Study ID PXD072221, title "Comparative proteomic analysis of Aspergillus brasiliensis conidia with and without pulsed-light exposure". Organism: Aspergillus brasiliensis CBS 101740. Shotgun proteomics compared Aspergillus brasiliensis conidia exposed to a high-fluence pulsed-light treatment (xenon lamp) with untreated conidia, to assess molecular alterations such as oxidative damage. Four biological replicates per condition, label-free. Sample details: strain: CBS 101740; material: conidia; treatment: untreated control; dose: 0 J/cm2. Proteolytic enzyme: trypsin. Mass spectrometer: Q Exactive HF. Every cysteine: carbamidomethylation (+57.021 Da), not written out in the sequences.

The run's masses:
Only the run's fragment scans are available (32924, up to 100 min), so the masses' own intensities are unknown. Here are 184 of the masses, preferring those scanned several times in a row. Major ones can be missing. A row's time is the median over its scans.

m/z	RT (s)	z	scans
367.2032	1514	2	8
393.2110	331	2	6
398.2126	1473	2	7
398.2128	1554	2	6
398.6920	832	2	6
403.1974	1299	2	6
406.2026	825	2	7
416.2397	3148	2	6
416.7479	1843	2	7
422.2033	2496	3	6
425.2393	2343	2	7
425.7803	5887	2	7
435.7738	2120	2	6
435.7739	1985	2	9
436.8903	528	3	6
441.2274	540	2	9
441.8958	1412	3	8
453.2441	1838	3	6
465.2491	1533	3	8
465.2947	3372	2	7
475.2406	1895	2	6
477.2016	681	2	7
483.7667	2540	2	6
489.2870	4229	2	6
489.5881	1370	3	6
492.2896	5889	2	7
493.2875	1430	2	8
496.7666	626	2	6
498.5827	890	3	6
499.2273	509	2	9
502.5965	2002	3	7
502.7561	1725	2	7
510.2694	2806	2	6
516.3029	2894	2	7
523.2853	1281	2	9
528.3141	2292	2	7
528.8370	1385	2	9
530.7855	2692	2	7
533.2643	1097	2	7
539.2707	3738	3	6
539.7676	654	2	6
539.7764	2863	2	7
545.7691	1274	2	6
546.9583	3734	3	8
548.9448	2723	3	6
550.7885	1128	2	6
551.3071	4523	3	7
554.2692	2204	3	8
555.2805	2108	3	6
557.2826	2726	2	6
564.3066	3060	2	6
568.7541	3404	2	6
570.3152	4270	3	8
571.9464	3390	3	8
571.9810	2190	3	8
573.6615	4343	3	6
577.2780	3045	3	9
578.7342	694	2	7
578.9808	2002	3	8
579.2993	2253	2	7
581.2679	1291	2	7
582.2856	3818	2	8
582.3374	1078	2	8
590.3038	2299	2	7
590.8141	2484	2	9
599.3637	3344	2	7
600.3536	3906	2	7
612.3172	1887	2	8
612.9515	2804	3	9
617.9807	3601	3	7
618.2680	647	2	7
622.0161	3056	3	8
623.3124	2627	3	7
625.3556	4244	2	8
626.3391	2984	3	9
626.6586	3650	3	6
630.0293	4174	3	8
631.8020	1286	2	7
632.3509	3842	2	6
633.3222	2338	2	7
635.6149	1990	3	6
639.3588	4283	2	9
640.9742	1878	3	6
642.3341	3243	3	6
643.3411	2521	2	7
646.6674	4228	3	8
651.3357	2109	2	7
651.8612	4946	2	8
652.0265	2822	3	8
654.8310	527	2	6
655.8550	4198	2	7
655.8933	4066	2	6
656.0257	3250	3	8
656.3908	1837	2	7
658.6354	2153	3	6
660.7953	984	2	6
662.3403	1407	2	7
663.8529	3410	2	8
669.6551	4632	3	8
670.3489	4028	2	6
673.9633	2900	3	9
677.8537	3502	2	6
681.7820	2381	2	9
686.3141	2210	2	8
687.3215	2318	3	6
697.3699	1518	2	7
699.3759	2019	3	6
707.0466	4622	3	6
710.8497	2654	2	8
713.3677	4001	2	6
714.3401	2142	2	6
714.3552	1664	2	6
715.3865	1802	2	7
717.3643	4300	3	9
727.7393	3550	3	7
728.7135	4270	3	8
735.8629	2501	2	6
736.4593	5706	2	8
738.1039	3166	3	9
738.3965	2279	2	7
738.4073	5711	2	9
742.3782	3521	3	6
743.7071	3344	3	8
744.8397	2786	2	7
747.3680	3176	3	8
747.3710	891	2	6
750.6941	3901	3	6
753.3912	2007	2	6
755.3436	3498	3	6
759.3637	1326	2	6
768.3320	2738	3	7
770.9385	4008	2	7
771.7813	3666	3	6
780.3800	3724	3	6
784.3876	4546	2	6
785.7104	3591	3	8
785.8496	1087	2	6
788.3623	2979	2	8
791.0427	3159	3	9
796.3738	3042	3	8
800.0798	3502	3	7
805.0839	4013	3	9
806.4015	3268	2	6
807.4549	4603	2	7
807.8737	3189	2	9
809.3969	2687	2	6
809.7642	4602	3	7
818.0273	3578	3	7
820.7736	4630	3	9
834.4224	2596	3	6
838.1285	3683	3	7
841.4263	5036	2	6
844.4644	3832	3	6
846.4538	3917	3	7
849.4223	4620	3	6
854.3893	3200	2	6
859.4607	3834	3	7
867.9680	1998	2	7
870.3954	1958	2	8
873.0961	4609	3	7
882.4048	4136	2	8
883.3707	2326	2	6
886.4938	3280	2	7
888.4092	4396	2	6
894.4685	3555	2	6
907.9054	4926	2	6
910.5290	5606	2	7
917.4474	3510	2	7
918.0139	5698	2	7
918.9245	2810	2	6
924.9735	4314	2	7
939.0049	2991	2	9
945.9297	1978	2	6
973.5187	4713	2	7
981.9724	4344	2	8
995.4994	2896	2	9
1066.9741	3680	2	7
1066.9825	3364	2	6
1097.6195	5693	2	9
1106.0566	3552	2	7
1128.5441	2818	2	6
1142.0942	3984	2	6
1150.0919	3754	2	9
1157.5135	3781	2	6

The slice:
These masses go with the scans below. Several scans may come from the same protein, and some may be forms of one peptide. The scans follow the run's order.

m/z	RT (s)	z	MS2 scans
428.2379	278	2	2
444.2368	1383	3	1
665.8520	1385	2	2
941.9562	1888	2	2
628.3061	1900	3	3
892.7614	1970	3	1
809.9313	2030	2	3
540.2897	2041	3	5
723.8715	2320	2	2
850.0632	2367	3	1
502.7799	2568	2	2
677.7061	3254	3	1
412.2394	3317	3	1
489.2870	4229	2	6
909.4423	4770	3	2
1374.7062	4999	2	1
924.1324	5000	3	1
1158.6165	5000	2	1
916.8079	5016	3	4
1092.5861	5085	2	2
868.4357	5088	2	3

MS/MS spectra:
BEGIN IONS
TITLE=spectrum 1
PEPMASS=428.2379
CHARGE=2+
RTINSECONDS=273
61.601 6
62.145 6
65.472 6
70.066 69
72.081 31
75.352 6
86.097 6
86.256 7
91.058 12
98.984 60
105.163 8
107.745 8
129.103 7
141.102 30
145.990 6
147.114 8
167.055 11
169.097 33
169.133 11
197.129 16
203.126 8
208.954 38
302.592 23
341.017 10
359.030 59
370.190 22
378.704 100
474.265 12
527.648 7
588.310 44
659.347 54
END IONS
Candidates, best first:
1. VPANTTPR (confidence 98%)
Interpreted peaks:
70.066 imm(P)
72.081 imm(V)
141.102 int. PA-CO
169.097 int. PA
169.133 a(2)
197.129 b(2)
370.190 y(7)-NH3++
378.704 y(7)++
474.265 y(4)
588.310 y(5)
659.347 y(6)

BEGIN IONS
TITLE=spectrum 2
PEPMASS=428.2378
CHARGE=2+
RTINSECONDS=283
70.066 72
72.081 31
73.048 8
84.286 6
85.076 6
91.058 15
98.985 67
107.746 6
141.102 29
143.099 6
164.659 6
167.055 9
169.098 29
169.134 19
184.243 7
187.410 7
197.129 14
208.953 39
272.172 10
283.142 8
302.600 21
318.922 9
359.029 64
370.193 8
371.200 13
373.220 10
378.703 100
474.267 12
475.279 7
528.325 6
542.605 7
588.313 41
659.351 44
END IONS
The same precursor as scan 1 and at about the same time. The peaks in common include scan 1's b(2), y(4), y(5), y(6) and y(7)++.
Candidates, best first:
1. VPANTTPR (confidence 99%)
Interpreted peaks:
70.066 imm(P)
72.081 imm(V)
141.102 int. PA-CO
169.098 int. PA
169.134 a(2)
197.129 b(2)
272.172 y(2)
283.142 int. PAN
370.193 y(7)-NH3++
373.220 y(3)
378.703 y(7)++
474.267 y(4)
588.313 y(5)
659.351 y(6)

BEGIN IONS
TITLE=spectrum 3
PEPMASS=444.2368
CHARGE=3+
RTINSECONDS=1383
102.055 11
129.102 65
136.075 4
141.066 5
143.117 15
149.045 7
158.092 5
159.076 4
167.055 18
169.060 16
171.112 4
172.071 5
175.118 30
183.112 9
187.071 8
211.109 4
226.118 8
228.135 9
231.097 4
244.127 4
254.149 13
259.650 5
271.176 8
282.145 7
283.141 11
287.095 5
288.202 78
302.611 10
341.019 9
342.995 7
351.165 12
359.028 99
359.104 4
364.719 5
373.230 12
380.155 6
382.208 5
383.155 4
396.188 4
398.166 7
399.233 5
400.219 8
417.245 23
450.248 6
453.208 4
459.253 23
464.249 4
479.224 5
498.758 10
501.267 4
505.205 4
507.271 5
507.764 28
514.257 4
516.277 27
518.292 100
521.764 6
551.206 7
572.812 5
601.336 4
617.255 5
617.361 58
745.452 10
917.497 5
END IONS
Candidates, best first:
1. EGLNGDKVTEIR (confidence 99%)
Interpreted peaks:
102.055 a(1)
143.117 int. GL-CO
158.092 y(1)-NH3
159.076 a(2)
169.060 b(2)-H2O
171.112 int. GL
172.071 int. NG
175.118 y(1)
187.071 b(2)
228.135 int. LN
231.097 int. TE
244.127 int. DK
259.650 y(4)++
271.176 y(2)-NH3
282.145 b(3)-H2O
287.095 int. NGD
288.202 y(2)
364.719 y(6)-NH3++
373.230 y(6)++
396.188 b(4)-H2O
399.233 y(3)-H2O
400.219 y(3)-NH3
417.245 y(3)
450.248 y(8)-H2O++
453.208 b(5)-H2O
459.253 y(8)++
501.267 y(4)-NH3
507.271 y(9)-H2O++
507.764 y(9)-NH3++
516.277 y(9)++
518.292 y(4)
572.812 y(10)++
601.336 y(11)++
617.361 y(5)
745.452 y(6)
917.497 y(8)

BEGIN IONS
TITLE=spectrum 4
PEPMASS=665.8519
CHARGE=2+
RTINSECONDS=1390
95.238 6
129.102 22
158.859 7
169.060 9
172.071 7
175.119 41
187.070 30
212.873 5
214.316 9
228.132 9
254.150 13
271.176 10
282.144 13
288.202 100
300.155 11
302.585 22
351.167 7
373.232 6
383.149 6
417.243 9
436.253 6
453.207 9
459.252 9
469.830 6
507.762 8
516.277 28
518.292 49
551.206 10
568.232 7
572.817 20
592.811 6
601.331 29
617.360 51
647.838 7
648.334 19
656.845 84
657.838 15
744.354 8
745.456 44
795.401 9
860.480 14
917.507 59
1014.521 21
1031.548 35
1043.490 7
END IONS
Same neutral mass as scan 3, at another charge and at about the same time. Shared peaks include that scan's y(5), y(6), y(6)++, y(8), y(8)++, y(9)++, y(10)++ and y(11)++.
Candidates, best first:
1. EGLNGDKVTEIR (confidence 99%)
Interpreted peaks:
169.060 b(2)-H2O
172.071 int. NG
175.119 y(1)
187.070 b(2)
228.132 int. LN
271.176 y(2)-NH3
282.144 b(3)-H2O
288.202 y(2)
300.155 b(3)
373.232 y(6)++
417.243 y(3)
453.207 b(5)-H2O
459.252 y(8)++
507.762 y(9)-NH3++
516.277 y(9)++
518.292 y(4)
568.232 b(6)-H2O
572.817 y(10)++
592.811 y(11)-NH3++
601.331 y(11)++
617.360 y(5)
656.845 precursor-H2O++
745.456 y(6)
795.401 b(8)-H2O
860.480 y(7)
917.507 y(8)
1014.521 y(9)-NH3
1031.548 y(9)
1043.490 b(10)

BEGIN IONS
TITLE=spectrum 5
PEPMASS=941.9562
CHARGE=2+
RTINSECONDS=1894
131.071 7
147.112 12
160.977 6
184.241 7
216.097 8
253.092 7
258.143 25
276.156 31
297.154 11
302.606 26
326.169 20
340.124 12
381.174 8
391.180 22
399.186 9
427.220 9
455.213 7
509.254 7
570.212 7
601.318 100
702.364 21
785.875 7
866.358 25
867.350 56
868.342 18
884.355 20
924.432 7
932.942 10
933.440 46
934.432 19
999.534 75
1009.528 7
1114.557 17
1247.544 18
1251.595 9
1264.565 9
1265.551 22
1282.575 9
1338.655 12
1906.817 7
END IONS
Candidates, best first:
1. QSVTESHDPSLTPLDEK (confidence 99%)
Interpreted peaks:
147.112 y(1)
216.097 b(2)
253.092 int. HD
258.143 y(2)-H2O
276.156 y(2)
297.154 b(3)-H2O
326.169 int. PLD
340.124 int. SHD
391.180 y(3)
399.186 b(4)-NH3
427.220 int. TPLD
455.213 int. PLDE
601.318 y(5)
702.364 y(6)
866.358 b(8)-H2O
867.350 b(8)-NH3
932.942 precursor-H2O++
933.440 precursor-NH3++
999.534 y(9)
1114.557 y(10)
1264.565 b(12)-H2O
1265.551 b(12)-NH3
1282.575 b(12)
1338.655 y(12)

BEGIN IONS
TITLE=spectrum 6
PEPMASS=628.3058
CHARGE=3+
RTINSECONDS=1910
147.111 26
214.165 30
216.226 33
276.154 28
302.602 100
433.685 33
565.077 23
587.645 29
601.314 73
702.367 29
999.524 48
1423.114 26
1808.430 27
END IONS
The same neutral mass as scan 5, at another charge and at about the same time. Recurring here: that scan's y(1), y(2), y(5), y(6) and y(9).
Candidates, best first:
1. QSVTESHDPSLTPLDEK (confidence 90%)
Interpreted peaks:
147.111 y(1)
276.154 y(2)
433.685 b(8)-H2O++
601.314 y(5)
702.367 y(6)
999.524 y(9)

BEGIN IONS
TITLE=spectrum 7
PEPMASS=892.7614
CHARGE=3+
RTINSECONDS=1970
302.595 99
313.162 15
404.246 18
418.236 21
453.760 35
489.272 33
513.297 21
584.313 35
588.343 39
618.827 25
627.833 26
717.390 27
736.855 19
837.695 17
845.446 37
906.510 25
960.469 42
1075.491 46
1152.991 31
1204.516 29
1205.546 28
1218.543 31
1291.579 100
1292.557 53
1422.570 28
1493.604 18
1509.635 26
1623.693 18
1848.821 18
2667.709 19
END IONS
Candidates, best first:
1. KILQQSHAFNSMSEDDQEVNVTR (confidence 99%)
Interpreted peaks:
418.236 b(7)++
453.760 b(8)++
489.272 y(4)
584.313 b(10)++
588.343 y(5)
618.827 b(11)-H2O++
627.833 b(11)++
717.390 y(6)
736.855 b(13)++
845.446 y(7)
906.510 b(8)
960.469 y(8)
1075.491 y(9)
1152.991 y(20)-NH3++
1204.516 y(10)
1291.579 y(11)
1509.635 y(13)
1623.693 y(14)

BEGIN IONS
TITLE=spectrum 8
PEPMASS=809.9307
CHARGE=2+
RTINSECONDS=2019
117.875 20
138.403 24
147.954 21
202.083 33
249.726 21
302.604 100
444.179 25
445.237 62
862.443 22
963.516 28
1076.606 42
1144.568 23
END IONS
Candidates, best first:
1. SNNQVLSFVGKPGSGK (confidence 90%)
Interpreted peaks:
202.083 b(2)
444.179 b(4)
445.237 y(5)
963.516 y(10)
1076.606 y(11)

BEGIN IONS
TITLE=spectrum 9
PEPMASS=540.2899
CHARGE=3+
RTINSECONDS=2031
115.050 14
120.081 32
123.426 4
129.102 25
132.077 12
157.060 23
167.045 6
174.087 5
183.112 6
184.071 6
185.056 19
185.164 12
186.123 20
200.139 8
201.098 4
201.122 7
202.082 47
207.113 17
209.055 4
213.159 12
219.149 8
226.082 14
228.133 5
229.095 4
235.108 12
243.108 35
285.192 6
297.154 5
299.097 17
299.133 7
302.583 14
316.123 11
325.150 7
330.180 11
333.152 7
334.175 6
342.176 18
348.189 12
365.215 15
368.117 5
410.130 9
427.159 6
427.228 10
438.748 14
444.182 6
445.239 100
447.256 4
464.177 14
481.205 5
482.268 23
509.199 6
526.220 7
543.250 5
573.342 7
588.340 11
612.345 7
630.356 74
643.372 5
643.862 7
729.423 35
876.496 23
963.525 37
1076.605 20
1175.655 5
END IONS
Same neutral mass as scan 8, in a different charge state and at about the same time. Recurring here: that scan's b(2), b(4), y(5), y(10) and y(11).
Candidates, best first:
1. SNNQVLSFVGKPGSGK (confidence 99%)
Interpreted peaks:
120.081 imm(F)
129.102 y(1)-H2O
174.087 a(2)
183.112 int. LS-H2O
184.071 b(2)-H2O
185.056 b(2)-NH3
185.164 int. VL-CO
186.123 y(2)-H2O
200.139 int. QV-CO
201.098 int. NN-CO
201.122 int. LS
202.082 b(2)
207.113 int. SF-CO
213.159 int. VL
228.133 int. QV
229.095 int. NN
235.108 int. SF
243.108 int. NQ
285.192 int. VGK
299.097 b(3)-NH3
299.133 int. PGSG
316.123 b(3)
330.180 y(4)-H2O
334.175 int. SFV
342.176 int. NQV
348.189 y(4)
365.215 y(8)++
427.159 b(4)-NH3
427.228 y(5)-H2O
438.748 y(9)++
444.182 b(4)
445.239 y(5)
447.256 int. VLSF
482.268 y(10)++
526.220 b(5)-NH3
543.250 b(5)
588.340 y(12)++
612.345 y(7)-H2O
630.356 y(7)
643.372 y(13)-H2O++
643.862 y(13)-NH3++
729.423 y(8)
876.496 y(9)
963.525 y(10)
1076.605 y(11)

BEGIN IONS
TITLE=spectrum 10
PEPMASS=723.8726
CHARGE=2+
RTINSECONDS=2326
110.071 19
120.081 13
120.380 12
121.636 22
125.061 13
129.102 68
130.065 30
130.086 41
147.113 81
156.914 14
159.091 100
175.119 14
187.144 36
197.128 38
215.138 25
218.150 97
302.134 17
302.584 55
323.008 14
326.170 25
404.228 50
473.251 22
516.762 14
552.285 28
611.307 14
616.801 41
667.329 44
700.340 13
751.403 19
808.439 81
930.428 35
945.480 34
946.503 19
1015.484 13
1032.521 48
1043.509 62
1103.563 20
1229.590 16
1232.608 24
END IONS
Candidates, best first:
1. LTEASHGSFLWAK (confidence 99%)
Interpreted peaks:
110.071 imm(H)
120.081 imm(F)
129.102 y(1)-H2O
130.086 y(1)-NH3
147.113 y(1)
159.091 imm(W)
187.144 a(2)
197.128 b(2)-H2O
215.138 b(2)
218.150 y(2)
302.134 int. TEA
326.170 b(3)-H2O
404.228 y(3)
473.251 y(8)++
516.762 y(9)++
552.285 y(10)++
616.801 y(11)++
667.329 y(12)++
751.403 y(6)
808.439 y(7)
930.428 b(9)
945.480 y(8)
1015.484 y(9)-NH3
1032.521 y(9)
1043.509 b(10)
1103.563 y(10)
1229.590 b(11)
1232.608 y(11)

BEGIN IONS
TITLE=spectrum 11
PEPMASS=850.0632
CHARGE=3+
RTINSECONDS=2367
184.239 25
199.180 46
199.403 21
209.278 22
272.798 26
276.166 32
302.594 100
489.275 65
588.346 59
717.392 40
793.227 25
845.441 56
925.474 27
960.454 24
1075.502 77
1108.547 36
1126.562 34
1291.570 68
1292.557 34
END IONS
Compared with scan 7, the neutral mass is about 128.09 Da lighter. Shared peaks include scan 7's y(4), y(5), y(6), y(7), y(9) and y(11).
Candidates, best first:
1. ILQQSHAFNSMSEDDQEVNVTR (confidence 90%)
Interpreted peaks:
199.180 a(2)
276.166 y(2)
489.275 y(4)
588.346 y(5)
717.392 y(6)
845.441 y(7)
925.474 b(8)
1075.502 y(9)
1108.547 b(10)-H2O
1126.562 b(10)
1291.570 y(11)

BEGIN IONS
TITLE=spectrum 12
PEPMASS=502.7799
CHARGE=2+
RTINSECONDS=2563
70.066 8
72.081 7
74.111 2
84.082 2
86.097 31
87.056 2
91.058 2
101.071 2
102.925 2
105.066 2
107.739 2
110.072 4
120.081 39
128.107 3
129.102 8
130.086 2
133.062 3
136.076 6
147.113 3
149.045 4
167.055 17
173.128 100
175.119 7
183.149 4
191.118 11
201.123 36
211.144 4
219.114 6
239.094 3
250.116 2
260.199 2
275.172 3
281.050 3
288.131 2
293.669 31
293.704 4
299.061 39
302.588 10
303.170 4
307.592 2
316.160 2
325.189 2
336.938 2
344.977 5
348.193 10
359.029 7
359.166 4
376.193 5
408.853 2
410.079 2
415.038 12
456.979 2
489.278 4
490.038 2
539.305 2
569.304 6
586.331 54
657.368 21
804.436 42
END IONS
Candidates, best first:
1. SIFAPINSR (confidence 99%)
Interpreted peaks:
70.066 imm(P)
86.097 imm(L/I)
87.056 imm(N)
120.081 imm(F)
173.128 a(2)
175.119 y(1)
183.149 int. PI-CO
191.118 int. FA-CO
201.123 b(2)
211.144 int. PI
219.114 int. FA
293.669 y(5)++
325.189 int. PIN
348.193 b(3)
359.166 y(3)-NH3
376.193 y(3)
489.278 y(4)
569.304 y(5)-NH3
586.331 y(5)
657.368 y(6)
804.436 y(7)

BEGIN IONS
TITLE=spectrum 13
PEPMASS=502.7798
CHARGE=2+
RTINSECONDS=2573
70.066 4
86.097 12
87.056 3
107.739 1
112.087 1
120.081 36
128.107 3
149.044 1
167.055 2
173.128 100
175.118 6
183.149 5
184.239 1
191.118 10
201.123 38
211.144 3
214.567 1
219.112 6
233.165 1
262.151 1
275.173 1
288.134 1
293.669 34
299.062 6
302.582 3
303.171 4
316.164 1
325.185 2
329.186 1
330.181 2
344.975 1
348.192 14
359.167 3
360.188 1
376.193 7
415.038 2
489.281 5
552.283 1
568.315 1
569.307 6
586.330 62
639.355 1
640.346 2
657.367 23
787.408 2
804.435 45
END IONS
Same precursor as scan 12 and at about the same time. Recurring here: scan 12's b(3), y(1), y(3), y(4), y(5), y(5)++, y(6) and y(7).
Candidates, best first:
1. SIFAPINSR (confidence 99%)
Interpreted peaks:
70.066 imm(P)
86.097 imm(L/I)
87.056 imm(N)
112.087 imm(R-NH3)
120.081 imm(F)
173.128 a(2)
175.118 y(1)
183.149 int. PI-CO
191.118 int. FA-CO
201.123 b(2)
211.144 int. PI
219.112 int. FA
262.151 y(2)
293.669 y(5)++
316.164 int. FAP
325.185 int. PIN
329.186 y(6)++
330.181 b(3)-H2O
348.192 b(3)
359.167 y(3)-NH3
376.193 y(3)
489.281 y(4)
568.315 y(5)-H2O
569.307 y(5)-NH3
586.330 y(5)
639.355 y(6)-H2O
640.346 y(6)-NH3
657.367 y(6)
787.408 y(7)-NH3
804.435 y(7)

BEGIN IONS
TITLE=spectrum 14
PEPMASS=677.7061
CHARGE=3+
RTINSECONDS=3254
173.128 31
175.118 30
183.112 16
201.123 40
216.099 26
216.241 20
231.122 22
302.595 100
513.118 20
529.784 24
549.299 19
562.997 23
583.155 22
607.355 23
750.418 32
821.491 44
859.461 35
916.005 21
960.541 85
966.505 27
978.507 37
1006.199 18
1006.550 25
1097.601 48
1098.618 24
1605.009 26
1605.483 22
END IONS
Candidates, best first:
1. VTNTYLNKHPLLDFSLR (confidence 90%)
Interpreted peaks:
173.128 a(2)
175.118 y(1)
183.112 b(2)-H2O
201.123 b(2)
549.299 y(9)++
750.418 y(6)
916.005 y(15)++
960.541 y(8)
966.505 y(16)++
1097.601 y(9)

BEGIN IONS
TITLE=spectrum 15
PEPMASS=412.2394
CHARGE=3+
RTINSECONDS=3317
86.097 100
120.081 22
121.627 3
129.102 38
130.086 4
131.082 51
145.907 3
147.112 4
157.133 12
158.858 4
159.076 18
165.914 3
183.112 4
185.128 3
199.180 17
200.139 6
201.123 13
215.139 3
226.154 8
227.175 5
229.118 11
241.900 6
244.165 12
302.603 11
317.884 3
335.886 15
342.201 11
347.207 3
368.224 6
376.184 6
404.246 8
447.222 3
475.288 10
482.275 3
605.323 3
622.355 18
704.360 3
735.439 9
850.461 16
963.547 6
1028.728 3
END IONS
Candidates, best first:
1. SAILDIFAKEK (confidence 99%)
Interpreted peaks:
86.097 imm(L/I)
120.081 imm(F)
129.102 y(1)-H2O
130.086 y(1)-NH3
131.082 a(2)
147.112 y(1)
157.133 int. AI-CO
159.076 b(2)
185.128 int. AI
199.180 int. IL-CO
200.139 int. AK
201.123 int. LD-CO
227.175 int. IL
229.118 int. LD
244.165 a(3)
342.201 int. ILD
347.207 int. FAK
368.224 y(6)++
376.184 int. DIF
404.246 y(3)
447.222 int. DIFA
475.288 y(4)
482.275 y(8)++
605.323 y(5)-NH3
622.355 y(5)
735.439 y(6)
850.461 y(7)
963.547 y(8)

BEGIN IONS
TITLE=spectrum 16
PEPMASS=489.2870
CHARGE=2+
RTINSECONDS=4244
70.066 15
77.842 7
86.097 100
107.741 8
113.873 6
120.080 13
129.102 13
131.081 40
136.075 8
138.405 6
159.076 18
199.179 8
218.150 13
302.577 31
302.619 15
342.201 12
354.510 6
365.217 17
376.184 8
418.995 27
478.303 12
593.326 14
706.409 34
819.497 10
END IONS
Against scan 15, this peptide measures about 257.14 Da lighter. The peaks in common include scan 15's b(2). Shifted by that mass: scan 15's y(4) to 218.150 (y(2) here), y(5) to 365.217 (y(3) here), y(6) to 478.303 (y(4) here), y(7) to 593.326 (y(5) here), y(8) to 706.409 (y(6) here).
Candidates, best first:
1. SAILDIFAK (confidence 99%)
Interpreted peaks:
86.097 imm(L/I)
120.080 imm(F)
129.102 y(1)-H2O
131.081 a(2)
159.076 b(2)
218.150 y(2)
342.201 int. ILD
365.217 y(3)
376.184 int. DIF
478.303 y(4)
593.326 y(5)
706.409 y(6)
819.497 y(7)

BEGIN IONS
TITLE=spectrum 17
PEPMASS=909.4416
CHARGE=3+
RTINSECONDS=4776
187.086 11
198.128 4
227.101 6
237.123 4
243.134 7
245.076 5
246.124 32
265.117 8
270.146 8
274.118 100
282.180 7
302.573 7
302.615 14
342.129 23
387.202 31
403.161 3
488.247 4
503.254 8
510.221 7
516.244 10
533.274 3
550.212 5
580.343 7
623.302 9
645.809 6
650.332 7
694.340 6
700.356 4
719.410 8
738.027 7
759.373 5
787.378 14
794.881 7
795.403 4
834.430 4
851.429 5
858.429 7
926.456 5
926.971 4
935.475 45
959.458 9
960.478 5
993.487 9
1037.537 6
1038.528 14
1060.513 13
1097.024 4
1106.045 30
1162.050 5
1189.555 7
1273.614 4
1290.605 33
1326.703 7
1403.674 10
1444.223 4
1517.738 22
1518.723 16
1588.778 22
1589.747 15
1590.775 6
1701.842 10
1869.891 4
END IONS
Candidates, best first:
1. SWLEPEDPALANITETTAHFAQER (confidence 99%)
Interpreted peaks:
227.101 int. EP
243.134 int. LE
245.076 int. ED
246.124 a(2)
274.118 b(2)
282.180 int. PAL
342.129 int. PED
387.202 b(3)
488.247 a(4)
503.254 y(4)
510.221 int. PEDPA
516.244 b(4)
580.343 int. PALANI
623.302 int. PEDPAL
645.809 y(11)++
650.332 y(5)
759.373 y(13)++
787.378 y(6)
794.881 y(14)++
851.429 y(15)++
858.429 y(7)
926.456 y(17)-H2O++
926.971 y(17)-NH3++
935.475 y(17)++
959.458 y(8)
1060.513 y(9)
1097.024 y(20)-H2O++
1106.045 y(20)++
1162.050 y(21)-NH3++
1189.555 y(10)
1290.605 y(11)
1403.674 y(12)
1517.738 y(13)
1588.778 y(14)
1701.842 y(15)

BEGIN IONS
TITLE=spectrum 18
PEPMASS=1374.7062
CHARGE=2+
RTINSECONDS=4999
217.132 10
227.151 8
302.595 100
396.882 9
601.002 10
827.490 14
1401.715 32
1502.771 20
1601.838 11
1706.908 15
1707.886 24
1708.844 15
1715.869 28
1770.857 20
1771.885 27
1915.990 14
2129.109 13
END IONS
Candidates, best first:
1. LSQTSSQTTVNVTPELVFDDVAAVAR (confidence 60%)
Interpreted peaks:
1401.715 y(13)
1502.771 y(14)
1601.838 y(15)
1715.869 y(16)
1915.990 y(18)

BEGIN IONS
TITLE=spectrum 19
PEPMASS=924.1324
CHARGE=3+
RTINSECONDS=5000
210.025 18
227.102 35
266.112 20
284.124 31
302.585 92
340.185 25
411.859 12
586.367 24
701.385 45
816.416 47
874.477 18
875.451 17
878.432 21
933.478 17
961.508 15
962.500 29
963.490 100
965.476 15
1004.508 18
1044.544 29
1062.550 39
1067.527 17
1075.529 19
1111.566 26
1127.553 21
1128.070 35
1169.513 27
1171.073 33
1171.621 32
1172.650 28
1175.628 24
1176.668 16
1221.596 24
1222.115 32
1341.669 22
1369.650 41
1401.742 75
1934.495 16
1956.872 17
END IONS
Candidates, best first: not identified

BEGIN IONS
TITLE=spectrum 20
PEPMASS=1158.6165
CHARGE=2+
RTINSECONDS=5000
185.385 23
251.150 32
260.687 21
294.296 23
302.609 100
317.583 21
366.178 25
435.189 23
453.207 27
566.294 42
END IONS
Candidates, best first:
1. IHDSLPAQISQIFYDAAVISK (confidence 60%)
Interpreted peaks:
251.150 b(2)
366.178 b(3)
453.207 b(4)
566.294 b(5)

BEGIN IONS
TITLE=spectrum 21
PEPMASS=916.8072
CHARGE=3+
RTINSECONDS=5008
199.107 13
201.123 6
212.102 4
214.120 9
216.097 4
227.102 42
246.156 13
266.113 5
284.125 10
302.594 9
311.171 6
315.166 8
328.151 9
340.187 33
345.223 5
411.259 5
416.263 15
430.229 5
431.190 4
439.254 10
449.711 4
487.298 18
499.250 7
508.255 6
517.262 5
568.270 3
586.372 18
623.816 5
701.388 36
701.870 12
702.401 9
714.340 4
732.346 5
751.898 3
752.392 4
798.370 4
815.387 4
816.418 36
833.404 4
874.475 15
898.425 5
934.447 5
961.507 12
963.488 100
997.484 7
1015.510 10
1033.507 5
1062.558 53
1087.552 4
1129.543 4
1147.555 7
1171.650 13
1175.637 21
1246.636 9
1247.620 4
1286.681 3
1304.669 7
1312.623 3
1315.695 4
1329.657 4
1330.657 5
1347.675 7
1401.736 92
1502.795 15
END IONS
Candidates, best first:
1. LSQTSSQTTVNVTPELVFDDVAAVAR (confidence 99%)
Interpreted peaks:
199.107 int. TP
201.123 b(2)
214.120 int. VN
216.097 int. SQ
227.102 int. PE
246.156 y(2)
311.171 b(3)-H2O
315.166 int. TVN
328.151 int. TPE
340.187 int. PEL
345.223 y(3)
416.263 y(4)
430.229 b(4)
439.254 int. PELV
487.298 y(5)
499.250 b(5)-H2O
517.262 b(5)
586.372 y(6)
701.388 y(7)
714.340 b(7)-H2O
732.346 b(7)
751.898 y(14)++
815.387 b(8)-H2O
816.418 y(8)
833.404 b(8)
934.447 b(9)
963.488 y(9)
1015.510 b(10)-H2O
1033.507 b(10)
1062.558 y(10)
1129.543 b(11)-H2O
1147.555 b(11)
1175.637 y(11)
1246.636 b(12)
1286.681 y(12)-H2O
1304.669 y(12)
1329.657 b(13)-H2O
1330.657 b(13)-NH3
1347.675 b(13)
1401.736 y(13)
1502.795 y(14)

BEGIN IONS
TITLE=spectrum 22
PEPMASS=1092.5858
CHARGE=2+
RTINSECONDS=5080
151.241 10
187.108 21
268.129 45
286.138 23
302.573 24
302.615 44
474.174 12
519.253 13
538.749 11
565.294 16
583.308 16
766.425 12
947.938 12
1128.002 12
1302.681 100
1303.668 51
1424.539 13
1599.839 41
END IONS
Candidates, best first:
1. SVIPTSPTVPLLEMTVWEGK (confidence 60%)
Interpreted peaks:
187.108 b(2)
268.129 int. PTS-H2O
286.138 int. PTS
519.253 y(4)
583.308 int. PTSPTV
1302.681 y(11)
1599.839 y(14)

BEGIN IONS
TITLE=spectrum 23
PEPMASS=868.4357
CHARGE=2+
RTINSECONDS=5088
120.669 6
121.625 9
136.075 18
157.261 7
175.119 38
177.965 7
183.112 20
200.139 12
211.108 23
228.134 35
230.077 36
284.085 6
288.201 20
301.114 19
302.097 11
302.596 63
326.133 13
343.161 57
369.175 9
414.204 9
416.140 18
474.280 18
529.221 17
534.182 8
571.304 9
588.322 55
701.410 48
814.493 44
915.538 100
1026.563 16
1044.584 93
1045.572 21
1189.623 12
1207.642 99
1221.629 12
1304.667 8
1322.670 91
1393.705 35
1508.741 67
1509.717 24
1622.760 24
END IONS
Candidates, best first:
1. INDADYETLLNWIR (confidence 99%)
Interpreted peaks:
136.075 imm(Y)
175.119 y(1)
200.139 a(2)
211.108 b(2)-NH3
228.134 b(2)
230.077 int. ND
288.201 y(2)
301.114 int. NDA
302.097 int. DAD
326.133 b(3)-NH3
343.161 b(3)
414.204 b(4)
416.140 int. NDAD
474.280 y(3)
529.221 b(5)
571.304 y(4)-NH3
588.322 y(4)
701.410 y(5)
814.493 y(6)
915.538 y(7)
1026.563 y(8)-H2O
1044.584 y(8)
1189.623 y(9)-H2O
1207.642 y(9)
1304.667 y(10)-H2O
1322.670 y(10)
1393.705 y(11)
1508.741 y(12)
1622.760 y(13)

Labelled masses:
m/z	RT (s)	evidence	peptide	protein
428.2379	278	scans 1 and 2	VPANTTPR	Nephrocystin 3-like N-terminal domain-containing protein (A0A1L9U3L0)
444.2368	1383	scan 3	EGLNGDKVTEIR	Nephrocystin 3-like N-terminal domain-containing protein (A0A1L9U3L0)
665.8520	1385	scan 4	EGLNGDKVTEIR	Nephrocystin 3-like N-terminal domain-containing protein (A0A1L9U3L0)
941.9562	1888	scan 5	QSVTESHDPSLTPLDEK	Nephrocystin 3-like N-terminal domain-containing protein (A0A1L9U3L0)
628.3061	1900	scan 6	QSVTESHDPSLTPLDEK	Nephrocystin 3-like N-terminal domain-containing protein (A0A1L9U3L0)
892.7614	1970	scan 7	KILQQSHAFNSMSEDDQEVNVTR	Nephrocystin 3-like N-terminal domain-containing protein (A0A1L9U3L0)
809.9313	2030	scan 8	SNNQVLSFVGKPGSGK	Nephrocystin 3-like N-terminal domain-containing protein (A0A1L9U3L0)
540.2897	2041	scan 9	SNNQVLSFVGKPGSGK	Nephrocystin 3-like N-terminal domain-containing protein (A0A1L9U3L0)
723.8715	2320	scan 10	LTEASHGSFLWAK	Nephrocystin 3-like N-terminal domain-containing protein (A0A1L9U3L0)
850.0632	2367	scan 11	ILQQSHAFNSMSEDDQEVNVTR	Nephrocystin 3-like N-terminal domain-containing protein (A0A1L9U3L0)
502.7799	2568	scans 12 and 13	SIFAPINSR	Nephrocystin 3-like N-terminal domain-containing protein (A0A1L9U3L0)
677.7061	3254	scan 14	VTNTYLNKHPLLDFSLR	Nephrocystin 3-like N-terminal domain-containing protein (A0A1L9U3L0)
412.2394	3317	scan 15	SAILDIFAKEK	Nephrocystin 3-like N-terminal domain-containing protein (A0A1L9U3L0)
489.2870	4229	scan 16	SAILDIFAK	Nephrocystin 3-like N-terminal domain-containing protein (A0A1L9U3L0)
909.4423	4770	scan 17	SWLEPEDPALANITETTAHFAQER	Nephrocystin 3-like N-terminal domain-containing protein (A0A1L9U3L0)
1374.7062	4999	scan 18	LSQTSSQTTVNVTPELVFDDVAAVAR (uncertain)	Nephrocystin 3-like N-terminal domain-containing protein (A0A1L9U3L0), if the peptide is right
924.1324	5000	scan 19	unknown	-
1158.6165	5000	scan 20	IHDSLPAQISQIFYDAAVISK (uncertain)	Nephrocystin 3-like N-terminal domain-containing protein (A0A1L9U3L0), if the peptide is right
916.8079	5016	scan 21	LSQTSSQTTVNVTPELVFDDVAAVAR	Nephrocystin 3-like N-terminal domain-containing protein (A0A1L9U3L0)
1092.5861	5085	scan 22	SVIPTSPTVPLLEMTVWEGK (uncertain)	Nephrocystin 3-like N-terminal domain-containing protein (A0A1L9U3L0), if the peptide is right
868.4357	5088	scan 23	INDADYETLLNWIR	Nephrocystin 3-like N-terminal domain-containing protein (A0A1L9U3L0)

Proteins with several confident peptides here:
- Scans 1, 2, 3, 4, 5, 6, 7, 8, 9, 10, 11, 12, 13, 14, 15, 16, 17, 21 and 23: 14 peptides of Nephrocystin 3-like N-terminal domain-containing protein (ASPBRDRAFT_211648, A0A1L9U3L0). These scans cover residues 81-94, 257-268, 272-295, 313-328, 350-366, 469-530, 643-653 and 675-708 of its 2059 residues. Scans 18, 20 and 22 may belong here too.